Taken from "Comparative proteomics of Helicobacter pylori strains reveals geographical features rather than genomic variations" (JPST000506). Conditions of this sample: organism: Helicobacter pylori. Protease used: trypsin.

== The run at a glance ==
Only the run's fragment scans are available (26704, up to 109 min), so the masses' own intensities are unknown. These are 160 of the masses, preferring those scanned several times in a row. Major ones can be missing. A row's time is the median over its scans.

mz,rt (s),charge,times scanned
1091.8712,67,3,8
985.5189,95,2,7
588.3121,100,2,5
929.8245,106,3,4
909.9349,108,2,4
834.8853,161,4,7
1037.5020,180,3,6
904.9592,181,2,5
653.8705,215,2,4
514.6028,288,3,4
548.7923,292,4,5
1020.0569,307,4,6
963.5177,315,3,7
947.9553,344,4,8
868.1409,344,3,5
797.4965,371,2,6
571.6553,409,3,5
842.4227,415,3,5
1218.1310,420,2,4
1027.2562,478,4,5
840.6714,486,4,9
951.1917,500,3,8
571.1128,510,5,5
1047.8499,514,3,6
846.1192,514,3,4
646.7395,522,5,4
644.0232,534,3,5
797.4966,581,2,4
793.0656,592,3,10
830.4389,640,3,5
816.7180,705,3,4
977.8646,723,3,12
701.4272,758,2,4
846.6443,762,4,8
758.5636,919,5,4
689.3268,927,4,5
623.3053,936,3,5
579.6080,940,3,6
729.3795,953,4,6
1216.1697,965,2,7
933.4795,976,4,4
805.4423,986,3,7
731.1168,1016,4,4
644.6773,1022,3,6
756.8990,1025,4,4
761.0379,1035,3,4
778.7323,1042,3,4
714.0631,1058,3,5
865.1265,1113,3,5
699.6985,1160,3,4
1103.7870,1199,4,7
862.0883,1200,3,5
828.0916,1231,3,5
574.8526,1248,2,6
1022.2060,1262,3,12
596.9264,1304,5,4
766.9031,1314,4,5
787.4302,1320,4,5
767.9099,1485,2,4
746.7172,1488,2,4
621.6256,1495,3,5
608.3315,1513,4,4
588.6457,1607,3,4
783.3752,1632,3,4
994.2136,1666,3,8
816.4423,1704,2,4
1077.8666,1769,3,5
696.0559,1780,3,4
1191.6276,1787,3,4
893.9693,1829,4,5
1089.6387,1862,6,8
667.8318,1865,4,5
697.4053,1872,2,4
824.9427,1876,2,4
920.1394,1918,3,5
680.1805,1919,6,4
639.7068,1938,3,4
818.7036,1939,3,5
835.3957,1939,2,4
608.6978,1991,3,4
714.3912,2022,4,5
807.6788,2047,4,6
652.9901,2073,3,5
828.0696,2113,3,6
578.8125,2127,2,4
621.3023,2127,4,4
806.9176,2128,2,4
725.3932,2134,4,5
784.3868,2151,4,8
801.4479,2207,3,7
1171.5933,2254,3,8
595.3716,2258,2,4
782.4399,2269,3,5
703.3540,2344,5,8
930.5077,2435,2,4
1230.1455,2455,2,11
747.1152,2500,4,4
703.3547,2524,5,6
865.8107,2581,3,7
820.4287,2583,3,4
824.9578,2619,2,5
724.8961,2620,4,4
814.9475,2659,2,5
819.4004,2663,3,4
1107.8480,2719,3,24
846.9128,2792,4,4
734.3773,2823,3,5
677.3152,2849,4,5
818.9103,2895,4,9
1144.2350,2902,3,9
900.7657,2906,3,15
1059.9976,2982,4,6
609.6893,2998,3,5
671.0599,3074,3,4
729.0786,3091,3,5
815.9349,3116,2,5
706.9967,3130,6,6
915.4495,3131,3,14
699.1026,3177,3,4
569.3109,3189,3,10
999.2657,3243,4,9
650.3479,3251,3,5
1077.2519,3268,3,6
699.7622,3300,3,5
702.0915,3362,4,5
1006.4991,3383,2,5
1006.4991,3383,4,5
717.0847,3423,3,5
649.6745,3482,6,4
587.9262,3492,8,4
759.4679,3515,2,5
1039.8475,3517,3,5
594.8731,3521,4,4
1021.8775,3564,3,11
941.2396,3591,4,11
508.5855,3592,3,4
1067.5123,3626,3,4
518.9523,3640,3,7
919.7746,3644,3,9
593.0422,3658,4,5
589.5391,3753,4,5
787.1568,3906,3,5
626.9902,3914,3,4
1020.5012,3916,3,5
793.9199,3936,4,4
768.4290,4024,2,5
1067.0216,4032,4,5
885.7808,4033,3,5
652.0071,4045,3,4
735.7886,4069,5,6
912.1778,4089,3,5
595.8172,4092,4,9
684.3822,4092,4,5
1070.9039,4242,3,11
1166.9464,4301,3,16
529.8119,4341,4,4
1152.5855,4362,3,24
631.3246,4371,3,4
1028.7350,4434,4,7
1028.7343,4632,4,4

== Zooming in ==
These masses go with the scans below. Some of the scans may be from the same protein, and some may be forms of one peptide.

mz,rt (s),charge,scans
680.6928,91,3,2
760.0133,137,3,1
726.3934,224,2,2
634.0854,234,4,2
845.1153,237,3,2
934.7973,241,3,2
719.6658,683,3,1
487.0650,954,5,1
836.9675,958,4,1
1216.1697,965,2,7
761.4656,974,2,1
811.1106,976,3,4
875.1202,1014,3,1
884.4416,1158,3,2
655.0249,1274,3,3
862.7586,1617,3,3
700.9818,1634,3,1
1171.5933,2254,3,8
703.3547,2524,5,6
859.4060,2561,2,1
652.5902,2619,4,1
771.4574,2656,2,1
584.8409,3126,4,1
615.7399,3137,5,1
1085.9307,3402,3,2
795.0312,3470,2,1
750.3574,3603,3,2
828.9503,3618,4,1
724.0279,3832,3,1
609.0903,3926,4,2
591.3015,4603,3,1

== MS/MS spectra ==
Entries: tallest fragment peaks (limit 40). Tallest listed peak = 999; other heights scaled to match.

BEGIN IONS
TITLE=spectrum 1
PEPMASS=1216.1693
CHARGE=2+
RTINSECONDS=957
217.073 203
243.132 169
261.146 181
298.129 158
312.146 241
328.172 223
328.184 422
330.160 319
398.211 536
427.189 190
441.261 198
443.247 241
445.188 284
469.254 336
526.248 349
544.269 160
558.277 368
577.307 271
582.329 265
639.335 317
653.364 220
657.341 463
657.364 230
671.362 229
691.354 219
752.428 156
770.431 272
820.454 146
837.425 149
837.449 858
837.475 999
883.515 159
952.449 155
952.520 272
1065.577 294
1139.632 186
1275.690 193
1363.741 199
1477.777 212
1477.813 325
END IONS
Identified fragments: 398.211 y3 +HNK; 469.254 y4 +A; 582.329 y5 +L; 653.364 y6 +A; 837.449 y8 +PS; 1065.577 y10 +ID; 1363.741 y13 +AQV; 1477.777 y14 +N; 952.520 y18(2+); 328.184 b3 +IVD; 657.341 b6 +LSE; 770.431 b7 +I; 883.515 b8 +I; 1139.632 b11 +ANA; 1275.690 y12-17; 639.335 b6-18; 752.428 b7-18; 443.247 internal LSEI; 577.307 internal PSALAH
Call: IVDLSEIIANAQVIDPSALAHNK
Est. probability: 99%
Protein: a variant or close relative of Transcription elongation factor GreA (greA, P64275)

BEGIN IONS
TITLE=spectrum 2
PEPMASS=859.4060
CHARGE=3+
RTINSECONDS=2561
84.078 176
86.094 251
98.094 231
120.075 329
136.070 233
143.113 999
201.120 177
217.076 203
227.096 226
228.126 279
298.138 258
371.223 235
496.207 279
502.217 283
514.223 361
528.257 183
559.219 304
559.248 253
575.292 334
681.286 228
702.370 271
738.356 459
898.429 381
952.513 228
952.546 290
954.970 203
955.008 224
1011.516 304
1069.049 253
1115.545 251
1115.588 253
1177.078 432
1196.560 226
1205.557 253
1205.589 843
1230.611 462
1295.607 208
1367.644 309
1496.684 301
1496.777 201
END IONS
Identified fragments: 738.356 y7; 1367.644 y14; 681.286 b7; 1115.545 y22-17(2+); 86.094 Imm-L/I
Call: GQSGFFGSSRPTSSPAISSGTRGFNS
Est. probability: 30%
Protein: a variant or close relative of UPF0323 lipoprotein jhp_0217 (jhp_0217, Q9ZMK2), if the peptide is right

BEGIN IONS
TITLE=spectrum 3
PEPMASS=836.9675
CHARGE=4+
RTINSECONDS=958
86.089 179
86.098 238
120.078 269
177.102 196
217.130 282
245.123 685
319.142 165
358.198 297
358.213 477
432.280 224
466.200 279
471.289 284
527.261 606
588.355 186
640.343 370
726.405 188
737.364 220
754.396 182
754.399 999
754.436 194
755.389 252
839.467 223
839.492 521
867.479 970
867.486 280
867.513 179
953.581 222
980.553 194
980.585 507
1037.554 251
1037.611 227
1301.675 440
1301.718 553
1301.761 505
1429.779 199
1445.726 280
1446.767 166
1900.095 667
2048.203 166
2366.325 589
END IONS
Identified fragments: 432.280 y4; 1301.718 y14; 1429.779 y15 +K; 1900.095 y19; 527.261 b5; 640.343 b6 +L; 754.396 b7 +N; 867.479 b8 +L; 980.553 b9 +I; 737.364 b7-17; 358.213 internal PFI; 86.098 Imm-L/I
Call: NRANALNLIGFNFPFIIKPSNAGSSLGVSVVK
Est. probability: 90%
Protein: a variant or close relative of D-alanine--D-alanine ligase (ddl, P56191)

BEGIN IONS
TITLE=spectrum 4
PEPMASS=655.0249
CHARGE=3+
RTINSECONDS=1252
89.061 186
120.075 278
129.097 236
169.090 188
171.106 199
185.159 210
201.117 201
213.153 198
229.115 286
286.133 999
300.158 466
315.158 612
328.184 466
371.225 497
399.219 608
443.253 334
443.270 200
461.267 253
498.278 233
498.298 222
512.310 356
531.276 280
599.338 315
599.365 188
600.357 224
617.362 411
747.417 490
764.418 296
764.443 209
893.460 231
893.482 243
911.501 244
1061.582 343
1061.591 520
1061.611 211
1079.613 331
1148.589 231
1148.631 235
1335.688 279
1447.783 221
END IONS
Identified fragments: none made
Call: unassigned

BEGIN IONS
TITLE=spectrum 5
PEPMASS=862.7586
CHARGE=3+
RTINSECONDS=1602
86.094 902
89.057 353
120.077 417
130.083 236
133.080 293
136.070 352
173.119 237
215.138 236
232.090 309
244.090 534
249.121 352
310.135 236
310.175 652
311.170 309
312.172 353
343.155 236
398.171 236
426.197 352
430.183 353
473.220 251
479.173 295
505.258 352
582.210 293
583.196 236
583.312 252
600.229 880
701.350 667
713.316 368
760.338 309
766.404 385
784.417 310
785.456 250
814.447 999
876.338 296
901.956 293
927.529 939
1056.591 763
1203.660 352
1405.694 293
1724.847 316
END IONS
Identified fragments: 310.175 y2 +YK; 701.350 y5 +DIY; 814.447 y6 +L; 927.529 y7 +I; 1405.694 y11; 244.090 b3 +GDA; 343.155 b4 +V; 784.417 b8; 766.404 b8-18; 479.173 internal ESDF; 86.094 Imm-L/I
Call: GDAVSIQLPNGESDFEILDIYYK
Est. probability: 90%
Protein: Transcription elongation factor GreA (greA, P64275)

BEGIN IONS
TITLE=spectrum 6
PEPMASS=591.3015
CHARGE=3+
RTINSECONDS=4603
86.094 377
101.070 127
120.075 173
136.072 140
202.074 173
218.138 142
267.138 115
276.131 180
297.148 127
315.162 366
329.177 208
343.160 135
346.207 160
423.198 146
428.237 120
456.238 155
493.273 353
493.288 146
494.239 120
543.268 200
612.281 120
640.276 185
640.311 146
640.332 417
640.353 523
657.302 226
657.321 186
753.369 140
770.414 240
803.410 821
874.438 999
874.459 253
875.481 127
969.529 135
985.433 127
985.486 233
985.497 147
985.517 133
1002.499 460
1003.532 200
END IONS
Identified fragments: 346.207 y3 +QAK; 493.273 y4 +F; 640.353 y5 +F; 803.410 y6 +Y; 874.438 y7 +A; 1002.499 y8 +Q; 315.162 b3 +NSL; 543.268 b5 +ID; 657.321 b6 +N; 770.414 b7 +I; 329.177 y3-17; 985.486 y8-17; 753.369 b7-17; 276.131 internal FQ; 343.160 internal IDN; 423.198 internal FFQ; 494.239 internal FFQA; 86.094 Imm-L/I; 101.070 Imm-Q
Call: NSLIDNIQAYFFQAK
Est. probability: 50%
Other candidates: NSLLDNIQAYFFQAK, 50%
Protein: Rod shape-determining protein MreC (C2R72_05340, A0A2T6VFC6)

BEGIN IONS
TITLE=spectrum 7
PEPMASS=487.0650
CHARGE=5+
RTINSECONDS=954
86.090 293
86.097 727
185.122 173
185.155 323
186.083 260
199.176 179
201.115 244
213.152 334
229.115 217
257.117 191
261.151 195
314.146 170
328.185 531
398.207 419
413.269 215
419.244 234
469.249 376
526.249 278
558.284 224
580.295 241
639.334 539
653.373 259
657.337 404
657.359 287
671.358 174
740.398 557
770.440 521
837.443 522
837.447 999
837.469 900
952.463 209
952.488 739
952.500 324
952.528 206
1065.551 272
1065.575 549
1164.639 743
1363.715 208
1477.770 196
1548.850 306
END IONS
Same neutral mass as scan 1, in a different charge state and at about the same time. The peaks in common include scan 1's y3, y4, y6, y8, y10, y13, y14 and y18(2+).
Identified fragments: 261.151 y2 +NK; 398.207 y3 +H; 469.249 y4 +A; 653.373 y6 +AL; 740.398 y7 +S; 837.447 y8 +P; 952.488 y9 +D; 1065.575 y10 +I; 1164.639 y11 +V; 1363.715 y13 +AQ; 1477.770 y14 +N; 952.528 y18(2+); 328.185 b3 +IVD; 657.337 b6 +LSE; 770.440 b7 +I; 639.334 b6-18; 314.146 internal NAQ; 86.097 Imm-L/I
Call: IVDLSEIIANAQVIDPSALAHNK
Est. probability: 99%
Protein: a variant or close relative of Transcription elongation factor GreA (greA, P64275)

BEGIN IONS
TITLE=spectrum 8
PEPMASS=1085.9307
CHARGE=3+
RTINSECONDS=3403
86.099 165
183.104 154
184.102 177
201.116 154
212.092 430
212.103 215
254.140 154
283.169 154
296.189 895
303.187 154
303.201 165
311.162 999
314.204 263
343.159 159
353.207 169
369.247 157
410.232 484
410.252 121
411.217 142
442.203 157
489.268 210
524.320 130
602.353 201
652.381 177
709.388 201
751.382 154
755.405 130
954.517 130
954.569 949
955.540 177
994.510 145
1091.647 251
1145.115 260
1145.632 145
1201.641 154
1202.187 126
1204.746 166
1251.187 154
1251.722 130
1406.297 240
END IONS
Identified fragments: 303.201 y3 +GVK; 489.268 y5 +AD; 602.353 y6 +I; 954.569 y10; 1145.115 y23(2+); 1201.641 y24(2+) +I; 1251.187 y25(2+) +V; 314.204 b3 +VTI; 755.405 b7; 343.159 internal GEGV; 369.247 internal VVIG
Call: VTIMPNVVIGEGVEIGENSLIHPGVVIADGVK
Est. probability: 90%
Protein: UDP-3-O-acylglucosamine N-acyltransferase (lpxD, A0ABD6QXD4)

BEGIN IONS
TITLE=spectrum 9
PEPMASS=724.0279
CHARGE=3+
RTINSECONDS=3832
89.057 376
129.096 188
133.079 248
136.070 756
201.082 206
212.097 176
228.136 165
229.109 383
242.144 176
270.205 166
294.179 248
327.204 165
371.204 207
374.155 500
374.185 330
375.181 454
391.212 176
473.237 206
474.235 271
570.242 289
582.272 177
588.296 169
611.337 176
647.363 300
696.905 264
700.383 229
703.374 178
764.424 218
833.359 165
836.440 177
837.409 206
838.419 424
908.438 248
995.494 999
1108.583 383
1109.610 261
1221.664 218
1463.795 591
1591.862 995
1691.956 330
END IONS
Identified fragments: none made
Call: unidentified

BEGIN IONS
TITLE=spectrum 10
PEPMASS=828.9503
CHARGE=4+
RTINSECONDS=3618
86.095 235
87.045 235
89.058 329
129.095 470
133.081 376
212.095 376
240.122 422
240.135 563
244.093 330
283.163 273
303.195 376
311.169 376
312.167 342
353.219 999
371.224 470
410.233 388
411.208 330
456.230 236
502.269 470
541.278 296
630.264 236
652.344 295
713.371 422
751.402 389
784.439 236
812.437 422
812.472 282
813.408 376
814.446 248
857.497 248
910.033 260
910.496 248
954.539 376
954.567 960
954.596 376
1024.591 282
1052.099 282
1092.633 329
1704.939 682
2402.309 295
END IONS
Identified fragments: 954.567 y10; 1704.939 y17; 2402.309 y24; 502.269 b4; 713.371 b6 +PN; 812.437 b7 +V; 1024.591 b9 +VI; 240.135 b2-18; 353.219 b3-18; 784.439 a7; 244.093 internal GEG; 456.230 internal IMPN; 86.095 Imm-L/I
Call: [+57.0215]-VTIMPNVVIGEGVEIGENSLIHPGVVIADGVK
Est. probability: 40%
Protein: UDP-3-O-acylglucosamine N-acyltransferase (lpxD, A0ABD6QXD4), if the peptide is right

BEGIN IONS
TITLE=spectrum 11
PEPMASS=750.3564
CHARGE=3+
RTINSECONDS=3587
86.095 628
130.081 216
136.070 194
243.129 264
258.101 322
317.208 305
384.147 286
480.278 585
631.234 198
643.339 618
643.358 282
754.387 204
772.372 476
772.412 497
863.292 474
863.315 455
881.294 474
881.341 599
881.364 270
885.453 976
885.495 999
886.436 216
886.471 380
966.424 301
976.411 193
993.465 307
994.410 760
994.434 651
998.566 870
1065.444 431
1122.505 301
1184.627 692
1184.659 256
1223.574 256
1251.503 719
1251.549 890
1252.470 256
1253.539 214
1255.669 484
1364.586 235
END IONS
Identified fragments: 480.278 y4; 643.339 y5 +Y; 998.566 y8 +ILE; 1184.627 y10 +GE; 1255.669 y11 +A; 631.234 b5; 881.341 b7 +YS; 994.410 b8 +I; 1065.444 b9 +A; 1251.503 b11 +GE; 1364.586 b12 +I; 754.387 y6-18; 863.315 b7-18; 976.411 b8-18; 86.095 Imm-L/I
Call: DDERDYSIAGEILEYYGIK
Est. probability: 90%
Protein: a variant or close relative of GTP cyclohydrolase-2 (ribA, O08315)

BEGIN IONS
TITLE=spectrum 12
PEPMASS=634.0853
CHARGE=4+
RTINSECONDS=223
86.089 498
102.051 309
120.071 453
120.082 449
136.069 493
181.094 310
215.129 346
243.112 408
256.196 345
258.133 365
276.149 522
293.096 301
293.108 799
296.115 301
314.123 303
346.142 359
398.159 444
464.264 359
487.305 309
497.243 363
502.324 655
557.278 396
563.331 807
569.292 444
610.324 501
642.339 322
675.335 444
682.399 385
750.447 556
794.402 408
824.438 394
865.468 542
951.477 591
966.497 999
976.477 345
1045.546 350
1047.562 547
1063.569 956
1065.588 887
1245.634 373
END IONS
Identified fragments: 502.324 y4; 750.447 y6 +TF; 865.468 y7 +D; 1063.569 y9 +PT; 464.264 b5; 563.331 b6 +V; 824.438 b8 +FN; 1065.588 b10 +QI; 1045.546 y9-18; 276.149 b3-18; 1047.562 b10-18; 243.112 internal NQ; 675.335 internal PTDTFL; 120.082 Imm-F
Call: VGHLGVFNQIYEIPTDTFLLEK
Est. probability: 90%
Protein: Bifunctional NAD(P)H-hydrate repair enzyme Nnr (nnr, P56176)

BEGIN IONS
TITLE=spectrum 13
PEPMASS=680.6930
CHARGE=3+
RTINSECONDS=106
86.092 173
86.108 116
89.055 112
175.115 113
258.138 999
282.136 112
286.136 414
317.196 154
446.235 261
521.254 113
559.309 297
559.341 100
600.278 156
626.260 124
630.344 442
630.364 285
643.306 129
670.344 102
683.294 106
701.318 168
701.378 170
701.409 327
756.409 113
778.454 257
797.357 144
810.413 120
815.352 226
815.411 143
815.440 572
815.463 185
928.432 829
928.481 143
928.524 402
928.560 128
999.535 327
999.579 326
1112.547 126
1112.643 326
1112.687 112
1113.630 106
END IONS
Identified fragments: 317.196 y3 +AAR; 446.235 y4 +E; 559.309 y5 +I; 630.364 y6 +A; 815.440 y8 +NA; 928.524 y9 +L; 1112.643 y11 +LA; 286.136 b2 +[+57.0215]-DI; 701.318 b6; 815.352 b7 +N; 928.432 b8 +L; 1112.547 b10 +LA; 683.294 b6-18; 797.357 b7-18
Call: [+57.0215]-DIADQTNLLALNAAIEAAR
Est. probability: 35%
Other candidates: D[+57.0215]IADQTNLLALNAAIEAAR, 30%
Protein: Methyl-accepting chemotaxis protein TlpA (BCM300_00108, A0A238GTA1), if the peptide is right

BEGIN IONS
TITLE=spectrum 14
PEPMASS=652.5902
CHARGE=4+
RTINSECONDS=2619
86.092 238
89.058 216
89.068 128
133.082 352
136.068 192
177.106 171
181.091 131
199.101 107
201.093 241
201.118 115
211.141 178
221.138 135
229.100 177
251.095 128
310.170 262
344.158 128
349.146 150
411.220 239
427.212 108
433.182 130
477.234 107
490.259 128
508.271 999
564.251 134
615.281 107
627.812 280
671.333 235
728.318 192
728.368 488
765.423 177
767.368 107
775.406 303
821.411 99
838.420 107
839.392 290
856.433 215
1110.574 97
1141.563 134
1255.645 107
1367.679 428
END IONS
Identified fragments: 310.170 y2 +YK; 411.220 y3 +T; 508.271 y4 +P; 671.333 y5 +Y; 838.420 y15(2+); 211.141 b2 +IP; 627.812 b11(2+); 1367.679 b12 +L; 490.259 y4-18; 839.392 y7-17; 775.406 b14-18(2+); 229.100 internal PM; 349.146 internal QGY
Call: IPMFGIC[+57.0215]LGHQLLSIAQGYPTYK
Est. probability: 90%
Protein: Carbamoyl phosphate synthase small chain (carA, A0AAE7DVV5)

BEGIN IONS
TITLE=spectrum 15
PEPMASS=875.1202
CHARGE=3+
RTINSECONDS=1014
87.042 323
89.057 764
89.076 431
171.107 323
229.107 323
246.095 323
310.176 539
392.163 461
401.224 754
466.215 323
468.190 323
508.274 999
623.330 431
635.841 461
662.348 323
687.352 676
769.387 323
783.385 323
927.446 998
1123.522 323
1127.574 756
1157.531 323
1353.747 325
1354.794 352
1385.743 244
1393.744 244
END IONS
Identified fragments: 310.176 y2 +YK; 508.274 y4 +PT; 927.446 y8; 1127.574 y10 +SI; 1353.747 y12 +LL; 392.163 internal PM[+15.9949]F
Call: IPM[+15.9949]FGIC[+57.0215]LGHQLLSIAQGYPTYK
Est. probability: 60%
Protein: Carbamoyl phosphate synthase small chain (carA, A0AAE7DVV5), if the peptide is right

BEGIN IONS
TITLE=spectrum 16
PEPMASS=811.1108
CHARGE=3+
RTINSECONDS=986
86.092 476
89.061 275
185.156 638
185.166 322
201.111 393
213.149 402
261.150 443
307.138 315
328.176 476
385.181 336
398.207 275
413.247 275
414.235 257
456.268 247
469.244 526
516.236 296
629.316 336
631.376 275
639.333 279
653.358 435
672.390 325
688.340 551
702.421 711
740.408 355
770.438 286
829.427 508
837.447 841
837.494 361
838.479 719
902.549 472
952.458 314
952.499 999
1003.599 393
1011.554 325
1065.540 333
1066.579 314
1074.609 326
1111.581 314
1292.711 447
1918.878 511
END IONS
Same neutral mass as scan 1, at another charge and at about the same time. Recurring here: scan 1's b7, y3, y4 and y8.
Identified fragments: 398.207 y3 +HNK; 469.244 y4 +A; 740.408 y7 +SAL; 837.447 y8 +P; 952.499 y9 +D; 1292.711 y12 +QVI; 770.438 b7; 639.333 b6-18; 185.166 a2
Call: IVDLSEIIANAQVIDPSALAHNK
Est. probability: 90%
Protein: a variant or close relative of Transcription elongation factor GreA (greA, P64275)

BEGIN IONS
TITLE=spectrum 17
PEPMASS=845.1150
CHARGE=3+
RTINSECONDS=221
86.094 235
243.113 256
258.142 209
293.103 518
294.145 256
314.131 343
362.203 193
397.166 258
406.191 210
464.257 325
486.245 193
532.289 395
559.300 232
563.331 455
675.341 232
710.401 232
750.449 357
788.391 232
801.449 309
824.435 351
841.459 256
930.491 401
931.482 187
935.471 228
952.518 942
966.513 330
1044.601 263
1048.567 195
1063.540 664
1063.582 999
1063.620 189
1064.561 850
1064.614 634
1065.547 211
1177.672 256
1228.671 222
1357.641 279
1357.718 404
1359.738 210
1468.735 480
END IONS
Same neutral mass as scan 12, in a different charge state and at about the same time. The peaks in common include scan 12's b5, b6, b8, y6 and y9.
Identified fragments: 750.449 y6; 966.513 y8 +TD; 1063.582 y9 +P; 532.289 y9(2+); 1468.735 y12 +YEI; 464.257 b5; 563.331 b6 +V; 710.401 b7 +F; 824.435 b8 +N; 952.518 b9 +Q; 1228.671 b11 +IY; 258.142 y2-18; 935.471 b9-17; 1048.567 b10-17; 1064.561 b19-17(2+); 675.341 internal PTDTFL; 86.094 Imm-L/I
Call: VGHLGVFNQIYEIPTDTFLLEK
Est. probability: 90%
Protein: Bifunctional NAD(P)H-hydrate repair enzyme Nnr (nnr, P56176)

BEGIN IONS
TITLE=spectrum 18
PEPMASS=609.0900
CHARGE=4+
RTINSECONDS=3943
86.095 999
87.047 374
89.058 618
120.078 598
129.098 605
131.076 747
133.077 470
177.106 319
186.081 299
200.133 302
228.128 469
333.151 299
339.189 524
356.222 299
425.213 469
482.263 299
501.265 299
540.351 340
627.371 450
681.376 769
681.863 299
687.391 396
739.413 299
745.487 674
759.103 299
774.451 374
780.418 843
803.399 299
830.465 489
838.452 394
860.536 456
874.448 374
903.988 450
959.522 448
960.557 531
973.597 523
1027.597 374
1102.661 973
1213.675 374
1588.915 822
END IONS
Identified fragments: none made
Call: none found

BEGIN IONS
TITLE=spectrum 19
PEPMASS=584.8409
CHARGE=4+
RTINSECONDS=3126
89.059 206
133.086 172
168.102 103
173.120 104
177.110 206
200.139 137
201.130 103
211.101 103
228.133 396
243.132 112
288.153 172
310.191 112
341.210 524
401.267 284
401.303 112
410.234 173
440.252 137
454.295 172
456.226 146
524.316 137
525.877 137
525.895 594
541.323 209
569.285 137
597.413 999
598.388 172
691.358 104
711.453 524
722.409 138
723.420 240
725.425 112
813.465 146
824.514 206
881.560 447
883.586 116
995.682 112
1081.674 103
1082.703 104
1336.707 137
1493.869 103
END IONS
Identified fragments: 597.413 y5; 711.453 y6 +N; 881.560 y8 +GI; 1081.674 y10 +SL; 228.133 b2 +IN; 454.295 b4 +LL; 524.316 b5-17; 200.139 a2
Call: INLLSLSDAQSLSLGINPVLLR
Est. probability: 90%
Protein: Probable iron chelatin transport system permease protein HP_0889 (HP_0889, O05731) (or a close relative)

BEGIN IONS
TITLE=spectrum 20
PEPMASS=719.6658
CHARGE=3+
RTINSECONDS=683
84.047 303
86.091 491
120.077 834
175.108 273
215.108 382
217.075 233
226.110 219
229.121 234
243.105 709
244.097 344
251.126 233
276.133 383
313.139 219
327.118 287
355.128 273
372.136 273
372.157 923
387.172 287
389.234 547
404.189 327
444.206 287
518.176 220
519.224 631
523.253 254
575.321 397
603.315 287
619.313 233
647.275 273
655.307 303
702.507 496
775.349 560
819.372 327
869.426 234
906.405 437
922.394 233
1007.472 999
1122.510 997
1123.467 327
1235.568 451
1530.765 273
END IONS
Identified fragments: 389.234 y3 +IEK; 575.321 y4 +W; 819.372 y6 +DE; 906.405 y7 +S; 1007.472 y8 +T; 1122.510 y9 +D; 1235.568 y10 +L; 243.105 b2 +[+57.0215]-NA; 372.157 b3 +E; 519.224 b4 +F; 647.275 b5 +Q; 775.349 b6 +Q; 922.394 b7 +F; 355.128 b3-17; 276.133 internal FQ; 404.189 internal FQQ; 120.077 Imm-F
Call: [+57.0215]-NAEFQQFLDTSDEWIEK
Est. probability: 70%
Protein: Beta-ketoacyl-[acyl-carrier-protein] synthase III (fabH, O24994), if the peptide is right

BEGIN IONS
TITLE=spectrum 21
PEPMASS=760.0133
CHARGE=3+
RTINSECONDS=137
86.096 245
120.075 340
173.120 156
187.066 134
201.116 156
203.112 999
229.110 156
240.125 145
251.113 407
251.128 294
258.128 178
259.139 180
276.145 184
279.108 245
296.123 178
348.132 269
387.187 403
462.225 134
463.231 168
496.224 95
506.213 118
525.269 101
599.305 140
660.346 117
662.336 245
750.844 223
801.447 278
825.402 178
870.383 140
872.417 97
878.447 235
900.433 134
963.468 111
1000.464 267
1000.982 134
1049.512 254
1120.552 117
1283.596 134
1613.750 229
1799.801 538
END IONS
Identified fragments: 825.402 y6; 1049.512 y8 +SH; 1120.552 y9 +A; 1283.596 y10 +Y; 750.844 y12(2+) +GC[+57.0215]; 1613.750 y13 +L; 1799.801 y15 +GE; 1000.464 y17(2+) +SL; 348.132 b3-18; 387.187 internal SLGE; 86.096 Imm-L/I
Call: FMSLGELGC[+57.0215]YASHYSLWEK
Est. probability: 90%
Protein: Glycosyltransferase family 25 protein (HK440_03470, A0AAE7ARY0)

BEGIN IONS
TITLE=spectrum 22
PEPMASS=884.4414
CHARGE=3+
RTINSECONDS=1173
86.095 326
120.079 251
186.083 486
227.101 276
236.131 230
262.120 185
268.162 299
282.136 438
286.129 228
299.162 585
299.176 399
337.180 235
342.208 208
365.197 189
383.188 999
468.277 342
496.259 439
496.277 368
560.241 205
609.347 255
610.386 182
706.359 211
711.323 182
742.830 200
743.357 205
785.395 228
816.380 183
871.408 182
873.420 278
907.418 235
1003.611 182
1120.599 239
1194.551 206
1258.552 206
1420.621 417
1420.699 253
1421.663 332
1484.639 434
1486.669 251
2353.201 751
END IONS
Identified fragments: 907.418 y7; 1258.552 y10 +YST; 1484.639 y12 +PE; 742.830 y12(2+); 299.176 b3 +QGL; 706.359 y6-64; 1194.551 y10-64; 86.095 Imm-L/I; 120.079 Imm-F
Call: QGLPGLDLIIFPEYSTHGIM[+15.9949]YDR
Est. probability: 60%
Protein: Aliphatic amidase (amiE, Q9ZME1), if the peptide is right

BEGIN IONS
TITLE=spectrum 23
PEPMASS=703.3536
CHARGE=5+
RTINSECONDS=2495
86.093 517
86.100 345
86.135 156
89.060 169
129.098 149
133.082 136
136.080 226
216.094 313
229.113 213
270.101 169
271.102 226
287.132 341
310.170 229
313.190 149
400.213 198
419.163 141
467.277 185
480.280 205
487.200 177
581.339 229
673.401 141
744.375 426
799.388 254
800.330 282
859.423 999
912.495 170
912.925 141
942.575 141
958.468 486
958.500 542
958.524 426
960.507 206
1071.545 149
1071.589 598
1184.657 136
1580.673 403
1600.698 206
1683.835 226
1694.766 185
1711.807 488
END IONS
Identified fragments: 859.423 y7; 958.500 y8 +V; 1071.589 y9 +I; 1184.657 y10 +L; 1683.835 b30(2+)
Call: YDAILEKQGSHIDISQMGIDNLIVDEAHLFK
Est. probability: 30%
Other candidates: YDALLEKQGSHIDISQMGIDNLIVDEAHLFK, 30%
Protein: Uncharacterized protein (Q8RMX9), if the peptide is right

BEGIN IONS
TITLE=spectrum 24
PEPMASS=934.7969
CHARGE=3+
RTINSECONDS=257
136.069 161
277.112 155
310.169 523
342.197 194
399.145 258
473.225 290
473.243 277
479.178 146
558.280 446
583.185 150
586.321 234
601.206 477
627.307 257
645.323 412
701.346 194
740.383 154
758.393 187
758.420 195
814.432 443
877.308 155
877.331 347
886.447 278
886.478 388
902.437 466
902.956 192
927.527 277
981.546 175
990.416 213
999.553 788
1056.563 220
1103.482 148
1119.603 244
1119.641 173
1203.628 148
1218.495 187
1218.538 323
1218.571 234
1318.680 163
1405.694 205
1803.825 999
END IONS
Compared with scan 5, the neutral mass is about 216.11 Da heavier. Shared peaks include scan 5's y5, y6, y7 and y11.
Identified fragments: 473.243 y3 +YYK; 586.321 y4 +I; 701.346 y5 +D; 814.432 y6 +L; 927.527 y7 +I; 1056.563 y8 +E; 1203.628 y9 +F; 1318.680 y10 +D; 1405.694 y11 +S; 1803.825 y15; 902.437 y15(2+); 558.280 b6; 645.323 b7 +S; 758.393 b8 +I; 886.478 b9 +Q; 999.553 b10 +L; 627.307 b7-18; 740.383 b8-18; 981.546 b10-18; 479.178 internal ESDF
Call: SKGDAVSIQLPN[+0.9840]GESDFEILDIYYK
Est. probability: 95%
Protein: Transcription elongation factor GreA (greA, P64275)

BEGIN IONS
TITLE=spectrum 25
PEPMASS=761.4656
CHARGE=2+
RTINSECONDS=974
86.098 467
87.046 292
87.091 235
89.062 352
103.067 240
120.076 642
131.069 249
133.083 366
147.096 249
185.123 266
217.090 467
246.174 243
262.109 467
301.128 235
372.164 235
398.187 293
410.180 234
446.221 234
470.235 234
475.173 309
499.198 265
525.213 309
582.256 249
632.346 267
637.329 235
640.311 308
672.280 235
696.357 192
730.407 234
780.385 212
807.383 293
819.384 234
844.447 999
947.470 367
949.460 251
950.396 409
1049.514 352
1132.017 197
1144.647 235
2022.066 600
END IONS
Identified fragments: none made
Call: unknown

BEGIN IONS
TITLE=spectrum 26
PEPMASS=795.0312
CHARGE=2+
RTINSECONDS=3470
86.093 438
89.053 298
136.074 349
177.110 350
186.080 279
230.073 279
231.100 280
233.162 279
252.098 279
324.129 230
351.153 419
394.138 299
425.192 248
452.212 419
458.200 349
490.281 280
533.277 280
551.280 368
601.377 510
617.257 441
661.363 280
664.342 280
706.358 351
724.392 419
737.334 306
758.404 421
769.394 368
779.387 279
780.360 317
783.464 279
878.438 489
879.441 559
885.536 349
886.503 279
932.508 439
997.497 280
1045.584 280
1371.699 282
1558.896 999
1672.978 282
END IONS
Identified fragments: none made
Call: none found

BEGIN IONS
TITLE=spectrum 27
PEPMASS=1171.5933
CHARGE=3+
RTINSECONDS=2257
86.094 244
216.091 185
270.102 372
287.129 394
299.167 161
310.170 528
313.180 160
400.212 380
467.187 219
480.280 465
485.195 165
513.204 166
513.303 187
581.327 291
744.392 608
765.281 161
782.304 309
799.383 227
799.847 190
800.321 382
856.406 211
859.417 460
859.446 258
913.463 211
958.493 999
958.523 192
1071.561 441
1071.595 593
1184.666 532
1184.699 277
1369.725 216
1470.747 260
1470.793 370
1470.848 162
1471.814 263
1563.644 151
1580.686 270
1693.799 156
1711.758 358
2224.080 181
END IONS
Identified fragments: 744.392 y6; 859.417 y7 +D; 958.493 y8 +V; 1071.595 y9 +I; 1184.666 y10 +L; 1470.747 b13; 913.463 y16-17(2+); 86.094 Imm-L/I
Call: YDAILEKQGSHIDISQMGIDNLIVDEAHLFK
Est. probability: 30%
Other candidates: YDALLEKQGSHIDISQMGIDNLIVDEAHLFK, 30%
Protein: Uncharacterized protein (Q8RMX9), if the peptide is right

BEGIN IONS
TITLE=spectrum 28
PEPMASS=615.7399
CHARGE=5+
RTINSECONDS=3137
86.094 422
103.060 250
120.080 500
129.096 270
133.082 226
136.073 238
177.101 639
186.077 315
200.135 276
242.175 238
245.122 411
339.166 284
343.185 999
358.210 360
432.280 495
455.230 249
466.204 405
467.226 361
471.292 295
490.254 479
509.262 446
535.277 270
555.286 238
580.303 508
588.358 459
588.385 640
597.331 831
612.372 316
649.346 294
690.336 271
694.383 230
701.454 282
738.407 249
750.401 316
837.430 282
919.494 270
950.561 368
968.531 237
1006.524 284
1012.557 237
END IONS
Identified fragments: 432.280 y4; 701.454 y7 +LGV; 950.561 y19(2+); 597.331 b6; 467.226 b5-17; 580.303 b6-17; 750.401 b8-17; 358.210 internal PFI; 86.094 Imm-L/I; 120.080 Imm-F
Call: ANALNLIGFNFPFIIKPSNAGSSLGVSVVK
Est. probability: 60%
Protein: a variant or close relative of D-alanine--D-alanine ligase (ddl, P56191), if the peptide is right

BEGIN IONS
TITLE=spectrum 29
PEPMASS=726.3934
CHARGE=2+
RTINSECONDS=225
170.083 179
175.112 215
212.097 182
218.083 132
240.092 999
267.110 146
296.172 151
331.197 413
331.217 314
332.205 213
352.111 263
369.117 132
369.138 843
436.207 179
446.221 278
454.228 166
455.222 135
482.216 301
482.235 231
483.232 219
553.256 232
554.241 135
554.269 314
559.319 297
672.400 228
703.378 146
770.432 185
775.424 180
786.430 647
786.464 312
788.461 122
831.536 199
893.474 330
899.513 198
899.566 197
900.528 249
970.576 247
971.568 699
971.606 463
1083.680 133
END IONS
Identified fragments: 559.319 y5; 672.400 y6 +L; 786.430 y7 +N; 899.513 y8 +L; 970.576 y9 +A; 240.092 b2 +[-17.0265]-QQ; 369.138 b3 +E; 482.216 b4 +I; 553.256 b5 +A; 893.474 b8 +LNL; 352.111 b3-17; 454.228 a4
Call: [-17.0265]-QQEIALNLLDGVR
Est. probability: 90%
Protein: Putative periplasmic protein (A0A6J3VC72)

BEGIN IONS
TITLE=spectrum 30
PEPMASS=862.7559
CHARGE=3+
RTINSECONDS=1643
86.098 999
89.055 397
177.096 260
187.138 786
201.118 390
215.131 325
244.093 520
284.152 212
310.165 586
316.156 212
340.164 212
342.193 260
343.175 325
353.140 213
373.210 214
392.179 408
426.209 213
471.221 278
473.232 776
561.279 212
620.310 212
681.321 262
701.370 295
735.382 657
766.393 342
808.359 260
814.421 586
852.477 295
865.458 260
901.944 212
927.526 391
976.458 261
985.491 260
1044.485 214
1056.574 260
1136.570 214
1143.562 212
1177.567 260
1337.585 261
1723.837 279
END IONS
Relative to scan 24, the neutral mass is about 216.12 Da lighter. Recurring here: that scan's y3, y6, y7 and y8.
Identified fragments: 473.232 y3 +YYK; 814.421 y6 +LDI; 927.526 y7 +I; 1056.574 y8 +E; 901.944 y15(2+); 244.093 b3 +GDA; 86.098 Imm-L/I
Call: GDAVSIQLPNGESDFEILDIYYK
Est. probability: 90%
Protein: Transcription elongation factor GreA (greA, P64275)

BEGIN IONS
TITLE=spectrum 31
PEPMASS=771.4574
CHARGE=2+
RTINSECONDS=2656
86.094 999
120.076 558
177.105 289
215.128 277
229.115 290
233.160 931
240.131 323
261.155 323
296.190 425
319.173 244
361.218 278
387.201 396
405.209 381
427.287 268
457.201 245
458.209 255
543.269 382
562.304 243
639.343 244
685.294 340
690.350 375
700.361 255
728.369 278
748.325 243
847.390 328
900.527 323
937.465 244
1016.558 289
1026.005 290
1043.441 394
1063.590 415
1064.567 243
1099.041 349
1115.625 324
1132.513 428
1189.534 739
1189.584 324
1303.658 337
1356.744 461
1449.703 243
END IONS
Identified fragments: 1016.558 y8; 1115.625 y9 +V; 427.287 b4; 86.094 Imm-L/I
Call: LSLIVVFHEIMLK
Est. probability: 60%
Protein: Uncharacterized protein (BIZ48_06295, A0A1Q9J8C9), if the peptide is right

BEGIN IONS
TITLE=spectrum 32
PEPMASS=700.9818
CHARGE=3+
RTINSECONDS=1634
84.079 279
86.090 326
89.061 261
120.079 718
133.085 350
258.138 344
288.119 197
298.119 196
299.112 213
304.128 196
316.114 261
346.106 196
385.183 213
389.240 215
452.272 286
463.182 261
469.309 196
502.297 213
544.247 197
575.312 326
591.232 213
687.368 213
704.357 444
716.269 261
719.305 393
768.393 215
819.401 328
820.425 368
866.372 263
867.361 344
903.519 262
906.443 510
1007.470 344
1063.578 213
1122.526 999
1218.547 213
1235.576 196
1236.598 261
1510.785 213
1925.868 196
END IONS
Identified fragments: 389.240 y3 +IEK; 575.312 y4 +W; 704.357 y5 +E; 819.401 y6 +D; 1007.470 y8 +TS; 1235.576 y10 +LD; 316.114 b3 +N[+0.9840]AE; 463.182 b4 +F; 591.232 b5 +Q; 719.305 b6 +Q; 866.372 b7 +F; 1218.547 y10-17; 288.119 a3; 84.079 Imm-K-17; 120.079 Imm-F
Call: N[+0.9840]AEFQQFLDTSDEWIEK
Est. probability: 95%
Protein: Beta-ketoacyl-[acyl-carrier-protein] synthase III (fabH, O24994)

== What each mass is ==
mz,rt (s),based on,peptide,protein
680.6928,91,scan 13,[+57.0215]-DIADQTNLLALNAAIEAAR (only a guess),"Methyl-accepting chemotaxis protein TlpA (A0A238GTA1), if the peptide is right"
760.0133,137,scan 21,FMSLGELGC[+57.0215]YASHYSLWEK,Glycosyltransferase family 25 protein (A0AAE7ARY0)
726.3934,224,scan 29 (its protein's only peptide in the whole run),[-17.0265]-QQEIALNLLDGVR,Putative periplasmic protein (A0A6J3VC72) (rests on one peptide)
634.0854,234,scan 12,VGHLGVFNQIYEIPTDTFLLEK,nnr
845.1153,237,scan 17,VGHLGVFNQIYEIPTDTFLLEK,nnr
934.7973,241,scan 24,SKGDAVSIQLPN[+0.9840]GESDFEILDIYYK,greA
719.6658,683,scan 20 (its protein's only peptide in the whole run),[+57.0215]-NAEFQQFLDTSDEWIEK (uncertain),"fabH, if the peptide is right (rests on one peptide)"
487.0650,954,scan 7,IVDLSEIIANAQVIDPSALAHNK,a variant or close relative of greA
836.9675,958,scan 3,NRANALNLIGFNFPFIIKPSNAGSSLGVSVVK,a variant or close relative of ddl
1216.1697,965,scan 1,IVDLSEIIANAQVIDPSALAHNK,a variant or close relative of greA
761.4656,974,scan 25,unassigned,-
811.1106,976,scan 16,IVDLSEIIANAQVIDPSALAHNK,a variant or close relative of greA
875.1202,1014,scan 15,IPM[+15.9949]FGIC[+57.0215]LGHQLLSIAQGYPTYK (uncertain),"carA, if the peptide is right"
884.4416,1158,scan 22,QGLPGLDLIIFPEYSTHGIM[+15.9949]YDR (uncertain),"amiE, if the peptide is right"
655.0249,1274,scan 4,unassigned,-
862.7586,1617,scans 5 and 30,GDAVSIQLPNGESDFEILDIYYK,greA
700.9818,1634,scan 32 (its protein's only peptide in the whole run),N[+0.9840]AEFQQFLDTSDEWIEK,fabH (rests on one peptide)
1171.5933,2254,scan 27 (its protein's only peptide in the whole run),YDAILEKQGSHIDISQMGIDNLIVDEAHLFK (only a guess),"Uncharacterized protein (Q8RMX9), if the peptide is right (rests on one peptide)"
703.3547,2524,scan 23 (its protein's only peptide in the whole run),YDAILEKQGSHIDISQMGIDNLIVDEAHLFK (only a guess),"Uncharacterized protein (Q8RMX9), if the peptide is right (rests on one peptide)"
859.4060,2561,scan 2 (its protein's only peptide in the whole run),GQSGFFGSSRPTSSPAISSGTRGFNS (only a guess),"a variant or close relative of jhp_0217, if the peptide is right (rests on one peptide)"
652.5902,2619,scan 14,IPMFGIC[+57.0215]LGHQLLSIAQGYPTYK,carA
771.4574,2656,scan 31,LSLIVVFHEIMLK (uncertain),"Uncharacterized protein (A0A1Q9J8C9), if the peptide is right"
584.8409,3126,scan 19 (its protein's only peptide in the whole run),INLLSLSDAQSLSLGINPVLLR,HP_0889 (or a close relative) (rests on one peptide)
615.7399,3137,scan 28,ANALNLIGFNFPFIIKPSNAGSSLGVSVVK (uncertain),"a variant or close relative of ddl, if the peptide is right"
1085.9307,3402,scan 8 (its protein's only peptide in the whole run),VTIMPNVVIGEGVEIGENSLIHPGVVIADGVK,lpxD (rests on one peptide)
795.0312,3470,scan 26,unassigned,-
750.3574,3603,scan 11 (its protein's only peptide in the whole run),DDERDYSIAGEILEYYGIK,a variant or close relative of ribA (rests on one peptide)
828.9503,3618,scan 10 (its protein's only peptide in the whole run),[+57.0215]-VTIMPNVVIGEGVEIGENSLIHPGVVIADGVK (only a guess),"lpxD, if the peptide is right (rests on one peptide)"
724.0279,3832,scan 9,unassigned,-
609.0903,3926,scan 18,unassigned,-
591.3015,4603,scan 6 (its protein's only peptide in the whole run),NSLIDNIQAYFFQAK (I or L uncertain),Rod shape-determining protein MreC (A0A2T6VFC6) (rests on one peptide)

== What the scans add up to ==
- Scans 1, 5, 7, 16, 24 and 30: 3 peptides of Transcription elongation factor GreA (greA, P64275) or of its close relatives.